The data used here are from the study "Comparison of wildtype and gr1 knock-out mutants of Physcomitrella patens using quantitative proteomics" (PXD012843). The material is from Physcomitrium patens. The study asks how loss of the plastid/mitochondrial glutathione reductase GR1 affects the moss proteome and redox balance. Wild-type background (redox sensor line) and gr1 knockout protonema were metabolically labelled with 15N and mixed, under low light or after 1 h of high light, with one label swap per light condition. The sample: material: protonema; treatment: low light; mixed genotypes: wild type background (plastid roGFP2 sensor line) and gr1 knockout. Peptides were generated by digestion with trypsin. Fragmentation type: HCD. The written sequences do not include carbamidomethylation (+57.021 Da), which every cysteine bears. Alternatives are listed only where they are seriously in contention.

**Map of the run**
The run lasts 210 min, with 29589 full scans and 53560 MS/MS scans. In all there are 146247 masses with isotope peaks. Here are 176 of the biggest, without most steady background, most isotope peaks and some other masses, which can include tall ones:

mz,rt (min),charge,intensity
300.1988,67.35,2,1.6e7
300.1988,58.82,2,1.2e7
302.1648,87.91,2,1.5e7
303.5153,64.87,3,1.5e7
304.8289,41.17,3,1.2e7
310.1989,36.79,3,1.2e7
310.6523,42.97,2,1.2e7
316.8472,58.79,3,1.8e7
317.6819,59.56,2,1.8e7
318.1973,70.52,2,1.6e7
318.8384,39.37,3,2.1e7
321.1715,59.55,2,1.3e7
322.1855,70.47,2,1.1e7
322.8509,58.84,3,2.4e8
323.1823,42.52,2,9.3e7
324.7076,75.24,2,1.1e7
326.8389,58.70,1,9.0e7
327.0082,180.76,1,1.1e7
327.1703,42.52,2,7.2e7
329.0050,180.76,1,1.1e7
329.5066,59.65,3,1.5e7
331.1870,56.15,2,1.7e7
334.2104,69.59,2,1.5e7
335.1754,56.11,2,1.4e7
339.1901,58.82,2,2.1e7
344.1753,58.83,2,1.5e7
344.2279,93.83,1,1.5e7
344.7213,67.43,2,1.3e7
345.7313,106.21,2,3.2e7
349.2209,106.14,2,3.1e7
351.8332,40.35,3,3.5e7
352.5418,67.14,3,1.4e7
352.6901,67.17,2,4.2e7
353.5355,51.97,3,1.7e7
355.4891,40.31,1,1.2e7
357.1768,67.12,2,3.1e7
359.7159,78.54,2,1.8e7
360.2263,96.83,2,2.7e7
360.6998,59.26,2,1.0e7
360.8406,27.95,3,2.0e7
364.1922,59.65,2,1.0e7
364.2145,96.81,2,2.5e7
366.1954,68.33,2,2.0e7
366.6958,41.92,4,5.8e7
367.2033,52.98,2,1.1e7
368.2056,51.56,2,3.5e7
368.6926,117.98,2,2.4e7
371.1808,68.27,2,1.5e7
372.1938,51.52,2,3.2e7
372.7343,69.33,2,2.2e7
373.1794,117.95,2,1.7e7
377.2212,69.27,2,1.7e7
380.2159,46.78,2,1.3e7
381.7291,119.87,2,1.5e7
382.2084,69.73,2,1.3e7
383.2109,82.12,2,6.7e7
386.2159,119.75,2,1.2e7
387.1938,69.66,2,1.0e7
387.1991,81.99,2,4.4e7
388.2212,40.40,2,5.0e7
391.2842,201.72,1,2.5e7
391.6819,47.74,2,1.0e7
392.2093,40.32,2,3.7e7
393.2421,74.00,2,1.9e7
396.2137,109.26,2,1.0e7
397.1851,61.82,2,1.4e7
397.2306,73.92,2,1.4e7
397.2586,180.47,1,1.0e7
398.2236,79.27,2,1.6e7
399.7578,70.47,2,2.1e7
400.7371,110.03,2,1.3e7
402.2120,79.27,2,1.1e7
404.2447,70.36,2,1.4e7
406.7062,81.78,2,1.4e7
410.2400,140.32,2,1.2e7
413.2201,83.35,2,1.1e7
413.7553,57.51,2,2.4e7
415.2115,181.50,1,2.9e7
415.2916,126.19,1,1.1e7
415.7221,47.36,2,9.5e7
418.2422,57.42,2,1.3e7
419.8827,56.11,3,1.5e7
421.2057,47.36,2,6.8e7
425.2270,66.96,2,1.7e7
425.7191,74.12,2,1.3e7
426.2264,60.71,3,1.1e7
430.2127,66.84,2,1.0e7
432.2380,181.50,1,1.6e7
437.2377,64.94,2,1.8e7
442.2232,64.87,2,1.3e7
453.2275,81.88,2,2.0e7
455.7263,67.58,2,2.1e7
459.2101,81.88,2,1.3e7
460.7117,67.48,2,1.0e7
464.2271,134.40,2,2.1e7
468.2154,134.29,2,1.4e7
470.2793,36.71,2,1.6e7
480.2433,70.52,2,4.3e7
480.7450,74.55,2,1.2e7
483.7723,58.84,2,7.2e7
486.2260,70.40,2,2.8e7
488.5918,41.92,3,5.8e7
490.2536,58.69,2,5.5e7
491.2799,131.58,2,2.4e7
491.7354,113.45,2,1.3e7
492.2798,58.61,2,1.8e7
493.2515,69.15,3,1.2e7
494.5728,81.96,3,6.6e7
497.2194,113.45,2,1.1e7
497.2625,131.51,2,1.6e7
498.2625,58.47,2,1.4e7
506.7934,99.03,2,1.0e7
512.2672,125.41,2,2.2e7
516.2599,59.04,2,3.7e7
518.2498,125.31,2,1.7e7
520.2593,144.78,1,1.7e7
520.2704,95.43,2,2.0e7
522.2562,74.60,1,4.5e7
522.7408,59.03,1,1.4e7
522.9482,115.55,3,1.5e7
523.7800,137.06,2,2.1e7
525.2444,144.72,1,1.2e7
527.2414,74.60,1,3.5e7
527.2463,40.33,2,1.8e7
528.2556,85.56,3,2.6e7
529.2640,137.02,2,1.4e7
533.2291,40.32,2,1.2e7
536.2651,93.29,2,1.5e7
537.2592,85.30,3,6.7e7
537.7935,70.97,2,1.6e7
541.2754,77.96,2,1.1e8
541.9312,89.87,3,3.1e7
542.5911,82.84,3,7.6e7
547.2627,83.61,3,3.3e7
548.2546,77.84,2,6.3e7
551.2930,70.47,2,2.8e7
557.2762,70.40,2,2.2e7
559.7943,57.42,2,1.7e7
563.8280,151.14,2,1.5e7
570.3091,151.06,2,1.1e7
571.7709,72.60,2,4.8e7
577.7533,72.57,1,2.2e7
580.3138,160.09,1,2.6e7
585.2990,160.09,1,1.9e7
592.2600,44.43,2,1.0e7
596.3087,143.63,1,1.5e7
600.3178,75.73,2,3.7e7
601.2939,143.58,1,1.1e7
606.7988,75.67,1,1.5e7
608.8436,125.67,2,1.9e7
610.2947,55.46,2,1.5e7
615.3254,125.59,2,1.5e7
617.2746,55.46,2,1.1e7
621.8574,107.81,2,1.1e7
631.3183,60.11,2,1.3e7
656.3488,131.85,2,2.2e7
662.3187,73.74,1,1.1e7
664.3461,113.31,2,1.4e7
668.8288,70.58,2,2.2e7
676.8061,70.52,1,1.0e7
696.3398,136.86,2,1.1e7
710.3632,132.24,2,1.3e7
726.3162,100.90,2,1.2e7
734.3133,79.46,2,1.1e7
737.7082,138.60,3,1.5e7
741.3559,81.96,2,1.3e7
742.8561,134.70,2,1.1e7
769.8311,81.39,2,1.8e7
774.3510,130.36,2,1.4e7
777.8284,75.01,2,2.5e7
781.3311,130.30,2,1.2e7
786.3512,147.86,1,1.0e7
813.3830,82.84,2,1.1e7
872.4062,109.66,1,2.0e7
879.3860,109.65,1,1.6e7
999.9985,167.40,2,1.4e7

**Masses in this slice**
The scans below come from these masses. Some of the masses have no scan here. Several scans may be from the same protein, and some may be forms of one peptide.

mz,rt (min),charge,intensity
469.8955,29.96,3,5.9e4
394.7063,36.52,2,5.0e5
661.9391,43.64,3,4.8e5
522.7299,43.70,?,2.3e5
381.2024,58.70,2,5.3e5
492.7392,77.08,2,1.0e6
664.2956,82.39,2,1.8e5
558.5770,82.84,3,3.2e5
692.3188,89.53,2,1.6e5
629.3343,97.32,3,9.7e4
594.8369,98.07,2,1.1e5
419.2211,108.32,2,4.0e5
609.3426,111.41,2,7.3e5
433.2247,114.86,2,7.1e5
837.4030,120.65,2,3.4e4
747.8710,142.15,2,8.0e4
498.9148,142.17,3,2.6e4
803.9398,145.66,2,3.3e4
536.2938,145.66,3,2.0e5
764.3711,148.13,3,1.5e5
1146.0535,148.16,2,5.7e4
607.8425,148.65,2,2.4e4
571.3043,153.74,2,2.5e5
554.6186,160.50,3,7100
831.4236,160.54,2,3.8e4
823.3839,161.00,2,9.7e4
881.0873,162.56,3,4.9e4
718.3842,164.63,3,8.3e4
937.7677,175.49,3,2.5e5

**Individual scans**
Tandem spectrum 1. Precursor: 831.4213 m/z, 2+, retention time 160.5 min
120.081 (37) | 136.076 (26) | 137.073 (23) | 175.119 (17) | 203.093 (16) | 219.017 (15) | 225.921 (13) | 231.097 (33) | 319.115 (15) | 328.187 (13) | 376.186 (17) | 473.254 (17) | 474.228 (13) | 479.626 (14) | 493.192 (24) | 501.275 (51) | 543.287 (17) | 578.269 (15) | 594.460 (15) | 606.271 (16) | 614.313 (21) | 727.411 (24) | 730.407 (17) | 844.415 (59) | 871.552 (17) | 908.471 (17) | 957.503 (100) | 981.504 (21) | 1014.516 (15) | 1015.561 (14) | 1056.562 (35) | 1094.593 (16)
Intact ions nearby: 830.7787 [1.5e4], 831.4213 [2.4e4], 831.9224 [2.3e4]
ID: TEFDLVLDEVPASAR
Estimated probability: 0.99
Source protein: Ribosomal protein L7/L12 C-terminal domain-containing protein (LOC112277694, A0A7I4ERS9)
Ion assignments: 175.119: y1, 501.275: y5, 844.415: y8, 957.503: y9, 1056.562: y10, 231.097: b2, 493.192: b4, 606.271: b5, 328.187: DLV internal, 376.186: FDL internal, 120.081: imm. F

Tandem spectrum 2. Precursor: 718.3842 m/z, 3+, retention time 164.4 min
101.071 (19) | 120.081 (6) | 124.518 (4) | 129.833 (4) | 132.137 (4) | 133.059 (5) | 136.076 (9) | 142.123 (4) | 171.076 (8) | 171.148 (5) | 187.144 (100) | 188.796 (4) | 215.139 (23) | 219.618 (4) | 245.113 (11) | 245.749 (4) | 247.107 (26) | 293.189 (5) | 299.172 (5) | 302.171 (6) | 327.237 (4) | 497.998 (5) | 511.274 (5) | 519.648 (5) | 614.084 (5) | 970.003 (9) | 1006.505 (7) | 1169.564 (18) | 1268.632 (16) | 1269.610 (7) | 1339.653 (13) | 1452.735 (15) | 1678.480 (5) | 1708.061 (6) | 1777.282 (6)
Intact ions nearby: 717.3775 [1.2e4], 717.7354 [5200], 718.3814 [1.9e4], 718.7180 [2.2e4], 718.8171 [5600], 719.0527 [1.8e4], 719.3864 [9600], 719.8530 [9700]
ID: TISTQGILAVYESLSEEGKK
Estimated probability: 0.90
Source protein: a variant or close relative of Ketol-acid reductoisomerase, chloroplastic (LOC112296085, A9TQQ1)
Ion assignments: 1006.505: y9, 1169.564: y10, 1268.632: y11, 970.003: y18^2, 215.139: b2, 302.171: b3, 187.144: a2, 299.172: QGI internal, 101.071: imm. Q, 136.076: imm. Y

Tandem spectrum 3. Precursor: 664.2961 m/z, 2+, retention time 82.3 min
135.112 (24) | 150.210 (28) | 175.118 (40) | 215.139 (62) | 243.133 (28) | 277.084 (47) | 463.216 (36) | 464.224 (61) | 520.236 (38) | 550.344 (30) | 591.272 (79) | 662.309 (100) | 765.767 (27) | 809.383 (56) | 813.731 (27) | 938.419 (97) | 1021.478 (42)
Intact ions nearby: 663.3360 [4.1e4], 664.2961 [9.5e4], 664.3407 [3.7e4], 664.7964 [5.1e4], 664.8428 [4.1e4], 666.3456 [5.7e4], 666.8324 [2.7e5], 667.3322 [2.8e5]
ID: LEM(+15.99)EFAAETDR
Estimated probability: 0.99
Source protein: Gamma-interferon-inducible lysosomal thiol reductase (LOC112286095, A0A7I4EBW8)
Ion assignments: 175.118: y1, 520.236: y4, 591.272: y5, 662.309: y6, 809.383: y7, 938.419: y8, 243.133: b2, 215.139: a2, 277.084: EM(+15.99) internal

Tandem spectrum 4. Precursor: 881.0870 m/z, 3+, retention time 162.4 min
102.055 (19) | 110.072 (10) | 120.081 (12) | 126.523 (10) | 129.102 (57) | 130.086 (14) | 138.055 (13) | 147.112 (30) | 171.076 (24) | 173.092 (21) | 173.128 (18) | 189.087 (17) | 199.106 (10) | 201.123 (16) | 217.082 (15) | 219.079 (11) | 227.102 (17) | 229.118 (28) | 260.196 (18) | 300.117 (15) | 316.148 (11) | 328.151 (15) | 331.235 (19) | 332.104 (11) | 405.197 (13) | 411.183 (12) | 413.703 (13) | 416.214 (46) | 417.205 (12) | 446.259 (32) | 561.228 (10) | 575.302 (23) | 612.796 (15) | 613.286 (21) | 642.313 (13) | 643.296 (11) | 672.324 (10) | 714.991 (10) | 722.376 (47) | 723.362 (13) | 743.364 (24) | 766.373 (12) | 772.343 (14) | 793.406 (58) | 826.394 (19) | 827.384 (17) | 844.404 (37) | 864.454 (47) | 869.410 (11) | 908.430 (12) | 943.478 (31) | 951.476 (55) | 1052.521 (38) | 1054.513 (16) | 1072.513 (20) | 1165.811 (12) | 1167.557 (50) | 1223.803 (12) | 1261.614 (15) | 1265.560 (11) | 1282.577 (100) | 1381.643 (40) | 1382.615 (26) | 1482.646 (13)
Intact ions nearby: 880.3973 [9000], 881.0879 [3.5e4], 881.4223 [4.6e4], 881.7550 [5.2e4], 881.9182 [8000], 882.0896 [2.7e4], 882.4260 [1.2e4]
ID: ATKDPETTVESTVDDTSAAFEDALK
Estimated probability: 0.99
Source protein: Cyanobacterial aminoacyl-tRNA synthetase CAAD domain-containing protein (LOC112278543, A9S7F4)
Ion assignments: 147.112: y1, 260.196: y2, 331.235: y3, 446.259: y4, 575.302: y5, 722.376: y6, 793.406: y7, 864.454: y8, 951.476: y9, 1052.521: y10, 1167.557: y11, 1282.577: y12, 1381.643: y13, 173.092: b2, 416.214: b4, 642.313: b6, 743.364: b7, 844.404: b8, 943.478: b9, 1072.513: b10, 129.102: y1-18, 130.086: y1-17, 1265.560: y12-17, 826.394: b8-18, 827.384: b8-17, 413.703: b8-18^2, 1054.513: b10-18, 171.076: ST-18 internal, 173.128: TV-28 internal, 189.087: ST internal, 199.106: PE-28 internal, 201.123: TV internal, 217.082: ES internal, 227.102: PE internal, 229.118: VE internal, 316.148: VES internal, 328.151: PET internal, 102.055: imm. E, 120.081: imm. F

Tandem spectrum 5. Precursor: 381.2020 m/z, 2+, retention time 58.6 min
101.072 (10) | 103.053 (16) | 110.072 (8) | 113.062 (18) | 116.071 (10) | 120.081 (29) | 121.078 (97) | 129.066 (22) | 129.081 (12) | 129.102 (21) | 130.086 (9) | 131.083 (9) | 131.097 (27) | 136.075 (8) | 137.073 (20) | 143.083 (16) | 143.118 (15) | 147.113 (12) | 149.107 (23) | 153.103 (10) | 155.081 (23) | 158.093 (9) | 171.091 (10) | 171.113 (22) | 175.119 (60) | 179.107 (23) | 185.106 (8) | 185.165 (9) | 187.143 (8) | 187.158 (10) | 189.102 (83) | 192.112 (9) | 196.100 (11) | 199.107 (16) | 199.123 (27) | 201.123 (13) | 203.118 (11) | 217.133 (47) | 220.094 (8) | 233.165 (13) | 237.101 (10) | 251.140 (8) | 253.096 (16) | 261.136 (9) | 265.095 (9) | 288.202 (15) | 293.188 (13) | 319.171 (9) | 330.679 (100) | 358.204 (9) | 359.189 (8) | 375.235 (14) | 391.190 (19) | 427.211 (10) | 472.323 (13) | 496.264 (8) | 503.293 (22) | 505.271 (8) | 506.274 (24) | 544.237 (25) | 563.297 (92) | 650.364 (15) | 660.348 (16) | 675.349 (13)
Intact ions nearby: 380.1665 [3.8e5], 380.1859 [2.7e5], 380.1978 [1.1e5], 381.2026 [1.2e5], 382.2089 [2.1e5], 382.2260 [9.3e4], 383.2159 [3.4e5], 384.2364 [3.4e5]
ID: TPGMSLR
Estimated probability: 0.98
Source protein: Nucleotidyl transferase domain-containing protein (LOC112285935, A9RGJ6)
Ion assignments: 175.119: y1, 288.202: y2, 375.235: y3, 506.274: y4, 563.297: y5, 660.348: y6, 330.679: y6^2, 199.107: b2, 158.093: y1-17, 358.204: y3-17, 171.113: a2

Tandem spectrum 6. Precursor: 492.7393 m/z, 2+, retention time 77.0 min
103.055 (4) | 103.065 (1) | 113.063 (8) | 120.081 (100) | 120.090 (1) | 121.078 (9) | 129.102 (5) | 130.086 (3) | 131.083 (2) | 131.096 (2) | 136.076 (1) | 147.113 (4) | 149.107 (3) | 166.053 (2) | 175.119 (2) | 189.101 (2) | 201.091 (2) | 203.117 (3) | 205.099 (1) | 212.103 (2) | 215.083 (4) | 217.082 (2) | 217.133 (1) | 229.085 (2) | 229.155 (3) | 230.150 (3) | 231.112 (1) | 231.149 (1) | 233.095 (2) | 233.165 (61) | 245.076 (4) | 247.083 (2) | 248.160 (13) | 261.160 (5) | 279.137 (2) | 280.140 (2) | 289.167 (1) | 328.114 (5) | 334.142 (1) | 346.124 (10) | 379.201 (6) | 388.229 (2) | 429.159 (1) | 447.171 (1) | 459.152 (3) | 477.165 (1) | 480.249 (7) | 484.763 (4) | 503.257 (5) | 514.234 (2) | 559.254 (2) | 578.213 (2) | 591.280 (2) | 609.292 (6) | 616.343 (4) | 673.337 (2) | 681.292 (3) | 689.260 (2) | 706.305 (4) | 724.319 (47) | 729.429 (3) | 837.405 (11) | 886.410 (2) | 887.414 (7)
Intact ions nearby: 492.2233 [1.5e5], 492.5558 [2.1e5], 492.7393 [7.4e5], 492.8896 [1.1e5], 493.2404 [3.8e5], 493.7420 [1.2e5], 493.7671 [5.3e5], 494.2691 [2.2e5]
ID: FIDETMTK
Estimated probability: 0.99
Source protein: Cyanobacterial aminoacyl-tRNA synthetase CAAD domain-containing protein (LOC112278543, A9S7F4)
Ion assignments: 147.113: y1, 248.160: y2, 379.201: y3, 480.249: y4, 609.292: y5, 724.319: y6, 837.405: y7, 261.160: b2, 129.102: y1-18, 130.086: y1-17, 230.150: y2-18, 591.280: y5-18, 706.305: y6-18, 233.165: a2, 205.099: TM-28 internal, 215.083: TM-18 internal, 217.082: DE-28 internal, 233.095: TM internal, 245.076: DE internal, 328.114: DET-18 internal, 334.142: TMT internal, 346.124: DET internal, 477.165: DETM internal, 120.081: imm. F

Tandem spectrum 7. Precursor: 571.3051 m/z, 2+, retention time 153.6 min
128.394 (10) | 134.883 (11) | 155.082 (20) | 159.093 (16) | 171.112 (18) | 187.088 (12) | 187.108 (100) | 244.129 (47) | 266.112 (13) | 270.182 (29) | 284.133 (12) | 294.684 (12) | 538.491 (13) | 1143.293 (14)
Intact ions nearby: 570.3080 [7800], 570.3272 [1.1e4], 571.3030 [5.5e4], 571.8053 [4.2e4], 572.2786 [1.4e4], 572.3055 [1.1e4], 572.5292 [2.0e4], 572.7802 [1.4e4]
ID: IGVIGWGSQGPA
Estimated probability: 0.85
Source protein: Ketol-acid reductoisomerase, chloroplastic (LOC112296085, A9TQQ1)
Ion assignments: 187.108: y2, 244.129: y3, 171.112: b2, 270.182: b3, 155.082: GP internal, 159.093: imm. W

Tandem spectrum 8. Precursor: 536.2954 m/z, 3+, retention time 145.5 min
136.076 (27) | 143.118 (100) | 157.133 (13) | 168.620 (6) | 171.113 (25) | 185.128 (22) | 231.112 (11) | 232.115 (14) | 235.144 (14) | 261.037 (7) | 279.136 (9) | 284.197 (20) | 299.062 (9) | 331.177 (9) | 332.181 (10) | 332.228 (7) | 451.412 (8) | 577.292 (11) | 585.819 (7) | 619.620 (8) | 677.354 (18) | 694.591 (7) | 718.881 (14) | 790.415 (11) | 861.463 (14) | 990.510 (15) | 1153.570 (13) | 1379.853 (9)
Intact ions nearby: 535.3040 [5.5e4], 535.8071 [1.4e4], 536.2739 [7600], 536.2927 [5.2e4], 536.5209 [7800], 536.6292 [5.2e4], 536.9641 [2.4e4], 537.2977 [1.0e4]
ID: GILAVYEALSEEGKK
Estimated probability: 0.99
Source protein: Ketol-acid reductoisomerase, chloroplastic (LOC112296085, A9TQQ1)
Ion assignments: 332.228: y3, 677.354: y6, 790.415: y7, 861.463: y8, 990.510: y9, 1153.570: y10, 577.292: y10^2, 718.881: y13^2, 171.113: b2, 284.197: b3, 143.118: a2, 157.133: LA-28 internal, 185.128: LA internal, 136.076: imm. Y

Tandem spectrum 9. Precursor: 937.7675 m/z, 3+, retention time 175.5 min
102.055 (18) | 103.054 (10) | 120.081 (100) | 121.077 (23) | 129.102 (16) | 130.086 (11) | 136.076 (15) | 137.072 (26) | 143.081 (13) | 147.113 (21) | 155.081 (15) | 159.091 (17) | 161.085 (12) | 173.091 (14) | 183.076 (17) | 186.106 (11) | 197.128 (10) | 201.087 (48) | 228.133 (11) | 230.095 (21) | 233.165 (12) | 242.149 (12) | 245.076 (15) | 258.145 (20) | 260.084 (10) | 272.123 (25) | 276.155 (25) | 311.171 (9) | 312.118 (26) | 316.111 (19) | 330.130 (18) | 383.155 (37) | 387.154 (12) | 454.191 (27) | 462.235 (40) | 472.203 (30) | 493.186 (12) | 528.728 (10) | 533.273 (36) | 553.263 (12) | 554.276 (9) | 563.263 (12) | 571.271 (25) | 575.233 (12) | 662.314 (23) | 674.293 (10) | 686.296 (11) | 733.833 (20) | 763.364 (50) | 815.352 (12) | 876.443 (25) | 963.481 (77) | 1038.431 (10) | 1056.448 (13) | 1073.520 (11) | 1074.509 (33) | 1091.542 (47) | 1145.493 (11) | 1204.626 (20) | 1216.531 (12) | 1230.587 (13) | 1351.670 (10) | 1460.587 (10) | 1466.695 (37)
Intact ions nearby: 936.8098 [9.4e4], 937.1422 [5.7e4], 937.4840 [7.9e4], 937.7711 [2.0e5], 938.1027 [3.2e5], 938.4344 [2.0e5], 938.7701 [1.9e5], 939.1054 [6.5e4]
ID: EAEAAVDETSAAAEDFLQSLTEAWEK
Estimated probability: 0.99
Source protein: a variant or close relative of Cyanobacterial aminoacyl-tRNA synthetase CAAD domain-containing protein (LOC112278543, A9S7F4)
Ion assignments: 147.113: y1, 276.155: y2, 462.235: y3, 533.273: y4, 662.314: y5, 763.364: y6, 876.443: y7, 963.481: y8, 1091.542: y9, 1204.626: y10, 1351.670: y11, 1466.695: y12, 201.087: b2, 330.130: b3, 472.203: b5, 571.271: b6, 686.296: b7, 815.352: b8, 1145.493: b12, 1216.531: b13, 1460.587: b15, 129.102: y1-18, 130.086: y1-17, 258.145: y2-18, 1073.520: y9-18, 1074.509: y9-17, 183.076: b2-18, 312.118: b3-18, 383.155: b4-18, 454.191: b5-18, 553.263: b6-18, 1056.448: b11-18, 102.055: a1, 173.091: a2, 143.081: AA internal, 242.149: LQ internal, 245.076: DE internal, 272.123: AEA internal, 316.111: AED internal, 387.154: AAED internal, 120.081: imm. F, 159.091: imm. W

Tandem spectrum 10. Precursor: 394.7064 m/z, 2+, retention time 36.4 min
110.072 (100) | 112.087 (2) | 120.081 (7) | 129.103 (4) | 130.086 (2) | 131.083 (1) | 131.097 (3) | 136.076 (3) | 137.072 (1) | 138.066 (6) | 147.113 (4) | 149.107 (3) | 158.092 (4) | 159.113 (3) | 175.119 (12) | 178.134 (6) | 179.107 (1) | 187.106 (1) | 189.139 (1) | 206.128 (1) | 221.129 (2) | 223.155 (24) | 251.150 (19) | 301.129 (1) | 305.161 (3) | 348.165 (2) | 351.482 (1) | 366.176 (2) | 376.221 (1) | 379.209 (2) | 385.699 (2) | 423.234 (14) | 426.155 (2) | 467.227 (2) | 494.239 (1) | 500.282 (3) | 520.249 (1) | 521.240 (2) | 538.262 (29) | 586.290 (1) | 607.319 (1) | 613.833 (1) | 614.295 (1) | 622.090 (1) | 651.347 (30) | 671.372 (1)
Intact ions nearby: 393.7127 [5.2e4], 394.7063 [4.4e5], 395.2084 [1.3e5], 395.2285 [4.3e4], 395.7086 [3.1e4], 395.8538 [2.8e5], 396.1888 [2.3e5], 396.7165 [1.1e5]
ID: no confident match

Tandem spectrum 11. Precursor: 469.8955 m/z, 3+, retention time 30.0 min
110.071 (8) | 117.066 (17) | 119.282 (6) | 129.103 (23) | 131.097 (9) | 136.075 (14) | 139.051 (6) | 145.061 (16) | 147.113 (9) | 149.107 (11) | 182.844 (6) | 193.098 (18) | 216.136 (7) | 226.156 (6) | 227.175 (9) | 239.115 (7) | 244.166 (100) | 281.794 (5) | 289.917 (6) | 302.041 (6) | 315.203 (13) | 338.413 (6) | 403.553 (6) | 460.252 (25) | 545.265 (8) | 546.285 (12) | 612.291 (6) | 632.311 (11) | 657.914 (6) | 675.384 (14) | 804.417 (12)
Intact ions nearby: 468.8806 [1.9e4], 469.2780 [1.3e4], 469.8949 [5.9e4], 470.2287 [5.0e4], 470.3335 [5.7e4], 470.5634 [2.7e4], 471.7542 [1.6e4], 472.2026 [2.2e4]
ID: GSGDSSLESKPSTR
Estimated probability: 0.90
Source protein: Tudor domain-containing protein (LOC112294574, A0A2K1J4F2)
Ion assignments: 460.252: y4, 675.384: y6, 804.417: y7, 546.285: y10^2, 632.311: y12^2, 145.061: b2, 117.066: a2

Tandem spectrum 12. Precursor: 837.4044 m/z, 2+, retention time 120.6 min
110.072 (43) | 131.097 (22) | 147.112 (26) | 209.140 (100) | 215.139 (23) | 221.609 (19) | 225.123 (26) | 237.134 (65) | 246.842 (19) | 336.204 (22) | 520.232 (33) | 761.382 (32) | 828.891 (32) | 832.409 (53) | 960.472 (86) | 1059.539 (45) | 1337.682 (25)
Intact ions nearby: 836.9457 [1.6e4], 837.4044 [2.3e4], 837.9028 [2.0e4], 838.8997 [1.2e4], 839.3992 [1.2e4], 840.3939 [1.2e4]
ID: ELEDQVQALQEESR
Estimated probability: 0.90
Source protein: Uncharacterized protein (LOC112293578, A0A2K1J9K2)
Ion assignments: 520.232: y4, 761.382: y6, 832.409: y7, 960.472: y8, 1059.539: y9, 225.123: b2-18, 215.139: a2, 828.891: parent-17^2

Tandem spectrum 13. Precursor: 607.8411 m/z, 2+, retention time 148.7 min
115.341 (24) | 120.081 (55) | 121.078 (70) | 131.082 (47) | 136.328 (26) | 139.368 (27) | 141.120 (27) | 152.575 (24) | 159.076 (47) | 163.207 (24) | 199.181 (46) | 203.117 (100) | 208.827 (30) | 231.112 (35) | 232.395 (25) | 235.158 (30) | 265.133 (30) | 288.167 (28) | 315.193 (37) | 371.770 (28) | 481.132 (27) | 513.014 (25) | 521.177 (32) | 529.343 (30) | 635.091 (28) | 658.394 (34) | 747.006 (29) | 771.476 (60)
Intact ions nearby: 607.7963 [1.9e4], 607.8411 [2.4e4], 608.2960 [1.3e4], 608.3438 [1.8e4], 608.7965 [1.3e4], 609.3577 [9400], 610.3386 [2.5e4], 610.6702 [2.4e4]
ID: SAGDILEAGLLR
Estimated probability: 0.85
Source protein: PA domain-containing protein (LOC112292684, A0A2K1JBM2)
Ion assignments: 529.343: y5, 658.394: y6, 771.476: y7, 159.076: b2, 131.082: a2

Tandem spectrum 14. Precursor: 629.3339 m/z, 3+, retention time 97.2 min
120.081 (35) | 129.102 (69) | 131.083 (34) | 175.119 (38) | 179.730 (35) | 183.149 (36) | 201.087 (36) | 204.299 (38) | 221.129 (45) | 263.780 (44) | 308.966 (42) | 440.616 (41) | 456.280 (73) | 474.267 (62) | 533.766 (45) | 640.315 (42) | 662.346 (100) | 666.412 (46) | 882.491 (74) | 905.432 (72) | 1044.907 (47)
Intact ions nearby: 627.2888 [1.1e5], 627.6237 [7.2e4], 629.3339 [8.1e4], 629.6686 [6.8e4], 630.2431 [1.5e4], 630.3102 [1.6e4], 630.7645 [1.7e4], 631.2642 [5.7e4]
ID: KVEVPISEVNESTPTTR
Estimated probability: 0.90
Source protein: Agenet domain-containing protein (LOC112273075, A0A7I4BYR5)
Ion assignments: 175.119: y1, 474.267: y4, 662.346: y6, 905.432: y8, 456.280: b4, 666.412: b6, 882.491: b8

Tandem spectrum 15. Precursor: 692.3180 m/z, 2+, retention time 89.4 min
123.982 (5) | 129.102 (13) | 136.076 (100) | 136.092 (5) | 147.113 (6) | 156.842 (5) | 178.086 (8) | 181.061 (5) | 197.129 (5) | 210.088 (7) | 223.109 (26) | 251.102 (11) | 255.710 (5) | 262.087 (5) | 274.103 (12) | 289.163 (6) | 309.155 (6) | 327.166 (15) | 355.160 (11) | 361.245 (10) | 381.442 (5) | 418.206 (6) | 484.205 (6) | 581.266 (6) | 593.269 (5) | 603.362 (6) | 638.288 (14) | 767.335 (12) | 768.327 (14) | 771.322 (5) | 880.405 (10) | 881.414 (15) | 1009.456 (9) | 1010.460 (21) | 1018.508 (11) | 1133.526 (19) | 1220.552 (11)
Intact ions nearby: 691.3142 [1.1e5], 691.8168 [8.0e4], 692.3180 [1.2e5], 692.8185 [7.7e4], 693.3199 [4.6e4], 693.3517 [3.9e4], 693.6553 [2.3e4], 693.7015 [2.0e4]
ID: YSDGDNEELTLK
Estimated probability: 0.99
Source protein: Tudor domain-containing protein (LOC112294574, A0A2K1J4F2)
Ion assignments: 147.113: y1, 361.245: y3, 603.362: y5, 1018.508: y9, 1133.526: y10, 1220.552: y11, 251.102: b2, 129.102: y1-18, 223.109: a2, 136.076: imm. Y
Likely co-fragmented peptide: ESGVELEGYENR [z=2] - 274.103: b3, 289.163: y2, 581.266: y4, 638.288: y5, 1009.456: y8

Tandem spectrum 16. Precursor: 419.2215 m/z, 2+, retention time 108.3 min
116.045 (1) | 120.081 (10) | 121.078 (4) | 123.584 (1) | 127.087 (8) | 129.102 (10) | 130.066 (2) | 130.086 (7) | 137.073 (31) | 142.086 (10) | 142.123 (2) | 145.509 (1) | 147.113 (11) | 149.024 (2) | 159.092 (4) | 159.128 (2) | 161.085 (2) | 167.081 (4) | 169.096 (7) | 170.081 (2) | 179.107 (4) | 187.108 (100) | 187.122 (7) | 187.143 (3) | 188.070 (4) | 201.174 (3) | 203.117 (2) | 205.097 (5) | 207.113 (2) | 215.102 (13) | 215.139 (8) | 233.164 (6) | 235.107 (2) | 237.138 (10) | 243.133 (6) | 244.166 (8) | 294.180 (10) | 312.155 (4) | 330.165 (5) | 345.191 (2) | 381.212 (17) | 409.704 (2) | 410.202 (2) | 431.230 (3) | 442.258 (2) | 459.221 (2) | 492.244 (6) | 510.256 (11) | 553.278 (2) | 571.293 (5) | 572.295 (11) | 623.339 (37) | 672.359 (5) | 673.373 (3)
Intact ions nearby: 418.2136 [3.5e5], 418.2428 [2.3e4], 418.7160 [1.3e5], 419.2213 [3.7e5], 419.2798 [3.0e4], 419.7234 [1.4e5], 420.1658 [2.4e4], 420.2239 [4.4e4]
ID: DVLESFK
Estimated probability: 0.90
Source protein: a variant or close relative of Ketol-acid reductoisomerase, chloroplastic (LOC112296085, A9TQQ1)
Ion assignments: 147.113: y1, 294.180: y2, 381.212: y3, 510.256: y4, 623.339: y5, 215.102: b2, 129.102: y1-18, 130.086: y1-17, 492.244: y4-18, 187.108: a2, 207.113: SF-28 internal, 215.139: LE-28 internal, 235.107: SF internal, 243.133: LE internal, 312.155: LES-18 internal, 330.165: LES internal, 120.081: imm. F

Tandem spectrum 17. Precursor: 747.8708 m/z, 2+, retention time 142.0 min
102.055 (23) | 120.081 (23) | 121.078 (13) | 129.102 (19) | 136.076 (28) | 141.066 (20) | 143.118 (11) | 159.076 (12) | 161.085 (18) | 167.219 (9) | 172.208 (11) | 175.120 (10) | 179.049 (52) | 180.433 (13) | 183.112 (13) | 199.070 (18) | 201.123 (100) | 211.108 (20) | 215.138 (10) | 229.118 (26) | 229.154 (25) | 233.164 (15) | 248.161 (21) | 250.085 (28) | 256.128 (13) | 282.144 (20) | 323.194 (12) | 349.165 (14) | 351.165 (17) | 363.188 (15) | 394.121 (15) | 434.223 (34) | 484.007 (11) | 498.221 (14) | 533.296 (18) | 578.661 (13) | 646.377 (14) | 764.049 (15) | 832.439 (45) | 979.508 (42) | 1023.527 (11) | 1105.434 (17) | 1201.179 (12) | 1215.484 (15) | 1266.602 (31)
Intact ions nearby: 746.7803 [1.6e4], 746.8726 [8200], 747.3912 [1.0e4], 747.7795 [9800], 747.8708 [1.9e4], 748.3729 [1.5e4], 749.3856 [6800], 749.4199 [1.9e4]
ID: EVASEFGELVADTK
Estimated probability: 0.99
Source protein: Nucleotidyl transferase domain-containing protein (LOC112285935, A9RGJ6)
Ion assignments: 248.161: y2, 363.188: y3, 434.223: y4, 533.296: y5, 646.377: y6, 832.439: y8, 979.508: y9, 1266.602: y12, 229.118: b2, 129.102: y1-18, 211.108: b2-18, 282.144: b3-18, 498.221: b5-18, 102.055: a1, 201.123: a2, 141.066: AS-18 internal, 159.076: AS internal, 120.081: imm. F

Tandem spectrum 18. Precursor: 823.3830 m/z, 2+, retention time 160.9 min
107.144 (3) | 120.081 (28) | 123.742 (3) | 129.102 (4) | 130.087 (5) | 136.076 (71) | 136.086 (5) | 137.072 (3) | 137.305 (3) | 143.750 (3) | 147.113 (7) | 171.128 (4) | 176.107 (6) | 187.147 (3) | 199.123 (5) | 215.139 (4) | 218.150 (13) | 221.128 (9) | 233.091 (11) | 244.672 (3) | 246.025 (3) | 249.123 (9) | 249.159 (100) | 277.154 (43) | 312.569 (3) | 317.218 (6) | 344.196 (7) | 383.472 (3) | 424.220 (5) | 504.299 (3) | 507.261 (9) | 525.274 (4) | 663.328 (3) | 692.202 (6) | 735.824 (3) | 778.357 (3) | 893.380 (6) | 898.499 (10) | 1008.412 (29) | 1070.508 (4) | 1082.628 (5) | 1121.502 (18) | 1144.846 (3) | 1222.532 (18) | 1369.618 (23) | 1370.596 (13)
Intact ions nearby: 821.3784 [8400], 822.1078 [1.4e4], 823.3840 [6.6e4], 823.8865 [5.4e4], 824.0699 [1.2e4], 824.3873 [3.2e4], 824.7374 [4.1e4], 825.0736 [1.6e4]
ID: YIFTIDDDCWVAK
Estimated probability: 0.99
Source protein: UDP-arabinopyranose mutase (LOC112292358, A0A7I4AWG0)
Ion assignments: 147.113: y1, 218.150: y2, 317.218: y3, 663.328: y5, 778.357: y6, 893.380: y7, 1008.412: y8, 1121.502: y9, 1222.532: y10, 1369.618: y11, 277.154: b2, 424.220: b3, 525.274: b4, 129.102: y1-18, 130.087: y1-17, 507.261: b4-18, 249.159: a2, 215.139: TI internal, 221.128: FT-28 internal, 249.123: FT internal, 120.081: imm. F, 136.076: imm. Y

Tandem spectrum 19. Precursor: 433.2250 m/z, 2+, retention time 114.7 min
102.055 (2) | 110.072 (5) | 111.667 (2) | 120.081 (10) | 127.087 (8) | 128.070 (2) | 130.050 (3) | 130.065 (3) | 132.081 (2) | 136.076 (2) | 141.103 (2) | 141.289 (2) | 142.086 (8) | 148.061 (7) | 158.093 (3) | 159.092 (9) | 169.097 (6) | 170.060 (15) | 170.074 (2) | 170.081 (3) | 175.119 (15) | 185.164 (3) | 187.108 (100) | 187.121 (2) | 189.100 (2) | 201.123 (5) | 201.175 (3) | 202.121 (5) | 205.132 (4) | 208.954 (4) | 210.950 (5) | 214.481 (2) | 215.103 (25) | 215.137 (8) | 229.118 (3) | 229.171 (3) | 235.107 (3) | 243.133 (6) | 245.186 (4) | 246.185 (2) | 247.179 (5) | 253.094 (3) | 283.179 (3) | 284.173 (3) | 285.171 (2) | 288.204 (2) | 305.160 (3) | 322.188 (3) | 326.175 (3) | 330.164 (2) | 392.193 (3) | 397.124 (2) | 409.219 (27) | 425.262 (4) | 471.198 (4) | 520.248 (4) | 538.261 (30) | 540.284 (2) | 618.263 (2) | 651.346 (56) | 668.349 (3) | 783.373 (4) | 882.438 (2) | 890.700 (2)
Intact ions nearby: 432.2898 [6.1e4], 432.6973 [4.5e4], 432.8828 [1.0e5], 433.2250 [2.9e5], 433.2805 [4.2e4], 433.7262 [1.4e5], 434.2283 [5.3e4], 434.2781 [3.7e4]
ID: DVLESFR
Estimated probability: 0.99
Source protein: Ketol-acid reductoisomerase, chloroplastic (LOC112296085, A9TQQ1)
Ion assignments: 175.119: y1, 322.188: y2, 409.219: y3, 538.261: y4, 651.346: y5, 326.175: y5^2, 215.103: b2, 158.093: y1-17, 305.160: y2-17, 392.193: y3-17, 520.248: y4-18, 187.108: a2, 215.137: LE-28 internal, 235.107: SF internal, 243.133: LE internal, 330.164: LES internal, 102.055: imm. E, 120.081: imm. F

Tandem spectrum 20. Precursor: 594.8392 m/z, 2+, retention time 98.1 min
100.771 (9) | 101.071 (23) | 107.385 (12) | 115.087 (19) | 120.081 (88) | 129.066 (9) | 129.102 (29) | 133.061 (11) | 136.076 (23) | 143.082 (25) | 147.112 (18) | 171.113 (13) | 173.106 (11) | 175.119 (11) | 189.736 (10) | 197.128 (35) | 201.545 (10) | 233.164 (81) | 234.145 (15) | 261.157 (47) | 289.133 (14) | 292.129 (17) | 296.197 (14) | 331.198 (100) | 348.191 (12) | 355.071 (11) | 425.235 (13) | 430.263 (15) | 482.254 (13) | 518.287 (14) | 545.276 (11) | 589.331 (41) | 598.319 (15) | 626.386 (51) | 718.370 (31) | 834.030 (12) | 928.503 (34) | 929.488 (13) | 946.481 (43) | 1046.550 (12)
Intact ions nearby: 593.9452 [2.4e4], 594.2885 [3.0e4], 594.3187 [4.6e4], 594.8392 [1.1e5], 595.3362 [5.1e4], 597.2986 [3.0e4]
ID: LFSSQPVVPSK
Estimated probability: 0.90
Source protein: Uncharacterized protein (LOC112293578, A0A2K1J9K2)
Ion assignments: 147.112: y1, 234.145: y2, 331.198: y3, 430.263: y4, 626.386: y6, 928.503: y9, 261.157: b2, 348.191: b3, 129.102: y1-18, 545.276: b5-18, 233.164: a2, 197.128: PV internal, 296.197: PVV internal, 101.071: imm. Q, 120.081: imm. F

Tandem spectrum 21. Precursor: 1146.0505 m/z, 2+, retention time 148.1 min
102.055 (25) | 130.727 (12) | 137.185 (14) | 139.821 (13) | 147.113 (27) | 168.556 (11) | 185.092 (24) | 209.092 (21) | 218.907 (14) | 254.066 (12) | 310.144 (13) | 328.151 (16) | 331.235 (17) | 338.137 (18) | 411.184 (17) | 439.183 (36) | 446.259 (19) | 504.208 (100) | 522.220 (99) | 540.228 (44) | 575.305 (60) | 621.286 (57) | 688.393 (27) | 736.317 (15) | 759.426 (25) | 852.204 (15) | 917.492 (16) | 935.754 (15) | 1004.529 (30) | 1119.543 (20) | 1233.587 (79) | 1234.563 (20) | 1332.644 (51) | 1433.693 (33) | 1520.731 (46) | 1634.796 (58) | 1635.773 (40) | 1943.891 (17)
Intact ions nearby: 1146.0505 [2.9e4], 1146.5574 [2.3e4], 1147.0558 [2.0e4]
ID: EPETTVNSTVNDSSAAIEDALK
Estimated probability: 0.99
Source protein: a variant or close relative of Cyanobacterial aminoacyl-tRNA synthetase CAAD domain-containing protein (LOC112278543, A9S7F4)
Ion assignments: 147.113: y1, 331.235: y3, 446.259: y4, 575.305: y5, 688.393: y6, 759.426: y7, 917.492: y9, 1004.529: y10, 1119.543: y11, 1233.587: y12, 1332.644: y13, 1433.693: y14, 1520.731: y15, 1634.796: y16, 209.092: b2-18, 338.137: b3-18, 439.183: b4-18, 540.228: b5-18, 102.055: a1, 328.151: a3

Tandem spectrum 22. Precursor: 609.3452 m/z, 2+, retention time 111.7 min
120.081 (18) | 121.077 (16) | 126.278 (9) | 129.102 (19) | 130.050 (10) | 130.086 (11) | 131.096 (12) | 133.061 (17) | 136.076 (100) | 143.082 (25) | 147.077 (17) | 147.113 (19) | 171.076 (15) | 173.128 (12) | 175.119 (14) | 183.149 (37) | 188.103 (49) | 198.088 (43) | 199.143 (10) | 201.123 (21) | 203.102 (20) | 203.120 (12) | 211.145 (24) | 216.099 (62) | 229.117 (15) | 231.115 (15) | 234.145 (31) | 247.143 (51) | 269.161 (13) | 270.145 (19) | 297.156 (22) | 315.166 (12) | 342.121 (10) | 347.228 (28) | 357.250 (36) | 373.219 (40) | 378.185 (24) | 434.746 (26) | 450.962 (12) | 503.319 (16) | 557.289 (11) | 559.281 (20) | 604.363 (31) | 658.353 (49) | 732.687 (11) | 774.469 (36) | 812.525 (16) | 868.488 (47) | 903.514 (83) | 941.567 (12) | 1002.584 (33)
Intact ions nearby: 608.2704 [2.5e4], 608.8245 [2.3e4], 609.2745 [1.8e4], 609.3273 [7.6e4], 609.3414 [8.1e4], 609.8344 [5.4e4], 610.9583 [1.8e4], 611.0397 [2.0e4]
ID: NTVEGITGVISK
Estimated probability: 0.90
Source protein: Ketol-acid reductoisomerase, chloroplastic (LOC112296085, A9TQQ1)
Ion assignments: 147.113: y1, 234.145: y2, 347.228: y3, 503.319: y5, 604.363: y6, 774.469: y8, 903.514: y9, 1002.584: y10, 216.099: b2, 315.166: b3, 129.102: y1-18, 130.086: y1-17, 198.088: b2-18, 297.156: b3-18, 188.103: a2
Likely co-fragmented peptide: VSYPIVADPTR [z=2] - 175.119: y1, 373.219: y3, 559.281: y5, 658.353: y6, 868.488: y8

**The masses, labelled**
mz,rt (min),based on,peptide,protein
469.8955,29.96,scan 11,GSGDSSLESKPSTR,Tudor domain-containing protein (A0A2K1J4F2)
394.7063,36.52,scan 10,unknown,-
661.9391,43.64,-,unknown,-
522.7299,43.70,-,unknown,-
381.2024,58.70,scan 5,TPGMSLR,Nucleotidyl transferase domain-containing protein (A9RGJ6)
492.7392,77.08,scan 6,FIDETMTK,Cyanobacterial aminoacyl-tRNA synthetase CAAD domain-containing protein (A9S7F4)
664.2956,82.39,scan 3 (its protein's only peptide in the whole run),LEM(+15.99)EFAAETDR,Gamma-interferon-inducible lysosomal thiol reductase (A0A7I4EBW8) (rests on one peptide)
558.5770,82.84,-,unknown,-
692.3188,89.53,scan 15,YSDGDNEELTLK,Tudor domain-containing protein (A0A2K1J4F2)
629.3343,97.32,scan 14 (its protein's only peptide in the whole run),KVEVPISEVNESTPTTR,Agenet domain-containing protein (A0A7I4BYR5) (rests on one peptide)
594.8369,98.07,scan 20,LFSSQPVVPSK,Uncharacterized protein (A0A2K1J9K2)
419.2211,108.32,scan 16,DVLESFK,"a variant or close relative of Ketol-acid reductoisomerase, chloroplastic (A9TQQ1)"
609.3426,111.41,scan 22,NTVEGITGVISK,"Ketol-acid reductoisomerase, chloroplastic (A9TQQ1)"
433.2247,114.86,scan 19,DVLESFR,"Ketol-acid reductoisomerase, chloroplastic (A9TQQ1)"
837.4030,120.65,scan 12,ELEDQVQALQEESR,Uncharacterized protein (A0A2K1J9K2)
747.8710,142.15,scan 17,EVASEFGELVADTK,Nucleotidyl transferase domain-containing protein (A9RGJ6)
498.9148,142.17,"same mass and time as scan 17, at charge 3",EVASEFGELVADTK,Nucleotidyl transferase domain-containing protein (A9RGJ6)
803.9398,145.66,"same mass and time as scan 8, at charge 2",GILAVYEALSEEGKK,"Ketol-acid reductoisomerase, chloroplastic (A9TQQ1)"
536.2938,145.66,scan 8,GILAVYEALSEEGKK,"Ketol-acid reductoisomerase, chloroplastic (A9TQQ1)"
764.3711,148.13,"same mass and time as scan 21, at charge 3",EPETTVNSTVNDSSAAIEDALK,a variant or close relative of Cyanobacterial aminoacyl-tRNA synthetase CAAD domain-containing protein (A9S7F4)
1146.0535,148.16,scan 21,EPETTVNSTVNDSSAAIEDALK,a variant or close relative of Cyanobacterial aminoacyl-tRNA synthetase CAAD domain-containing protein (A9S7F4)
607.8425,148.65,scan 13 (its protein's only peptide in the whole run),SAGDILEAGLLR,PA domain-containing protein (A0A2K1JBM2) (rests on one peptide)
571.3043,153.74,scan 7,IGVIGWGSQGPA,"Ketol-acid reductoisomerase, chloroplastic (A9TQQ1)"
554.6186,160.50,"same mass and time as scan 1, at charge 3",TEFDLVLDEVPASAR,Ribosomal protein L7/L12 C-terminal domain-containing protein (A0A7I4ERS9)
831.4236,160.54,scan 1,TEFDLVLDEVPASAR,Ribosomal protein L7/L12 C-terminal domain-containing protein (A0A7I4ERS9)
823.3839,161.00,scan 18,YIFTIDDDCWVAK,UDP-arabinopyranose mutase (A0A7I4AWG0)
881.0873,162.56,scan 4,ATKDPETTVESTVDDTSAAFEDALK,Cyanobacterial aminoacyl-tRNA synthetase CAAD domain-containing protein (A9S7F4)
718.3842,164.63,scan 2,TISTQGILAVYESLSEEGKK,"a variant or close relative of Ketol-acid reductoisomerase, chloroplastic (A9TQQ1)"
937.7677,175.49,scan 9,EAEAAVDETSAAAEDFLQSLTEAWEK,a variant or close relative of Cyanobacterial aminoacyl-tRNA synthetase CAAD domain-containing protein (A9S7F4)

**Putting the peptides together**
- Scans 2, 7, 8, 16, 19 and 22: 6 peptides of Ketol-acid reductoisomerase, chloroplastic (LOC112296085, A9TQQ1) or of its close relatives.
- Scans 4, 6, 9 and 21: 4 peptides of Cyanobacterial aminoacyl-tRNA synthetase CAAD domain-containing protein (LOC112278543, A9S7F4) or of its close relatives.
- Scans 5 and 17: 2 peptides of Nucleotidyl transferase domain-containing protein (LOC112285935, A9RGJ6). These scans cover residues 161-174 and 274-280 of its 426 residues.
- Scans 11 and 15: 2 peptides of Tudor domain-containing protein (LOC112294574, A0A2K1J4F2). These scans cover residues 236-249 and 319-330 of its 892 residues.
- Scans 12 and 20: 2 peptides of Uncharacterized protein (LOC112293578, A0A2K1J9K2). These scans cover residues 110-123 and 393-403 of its 431 residues.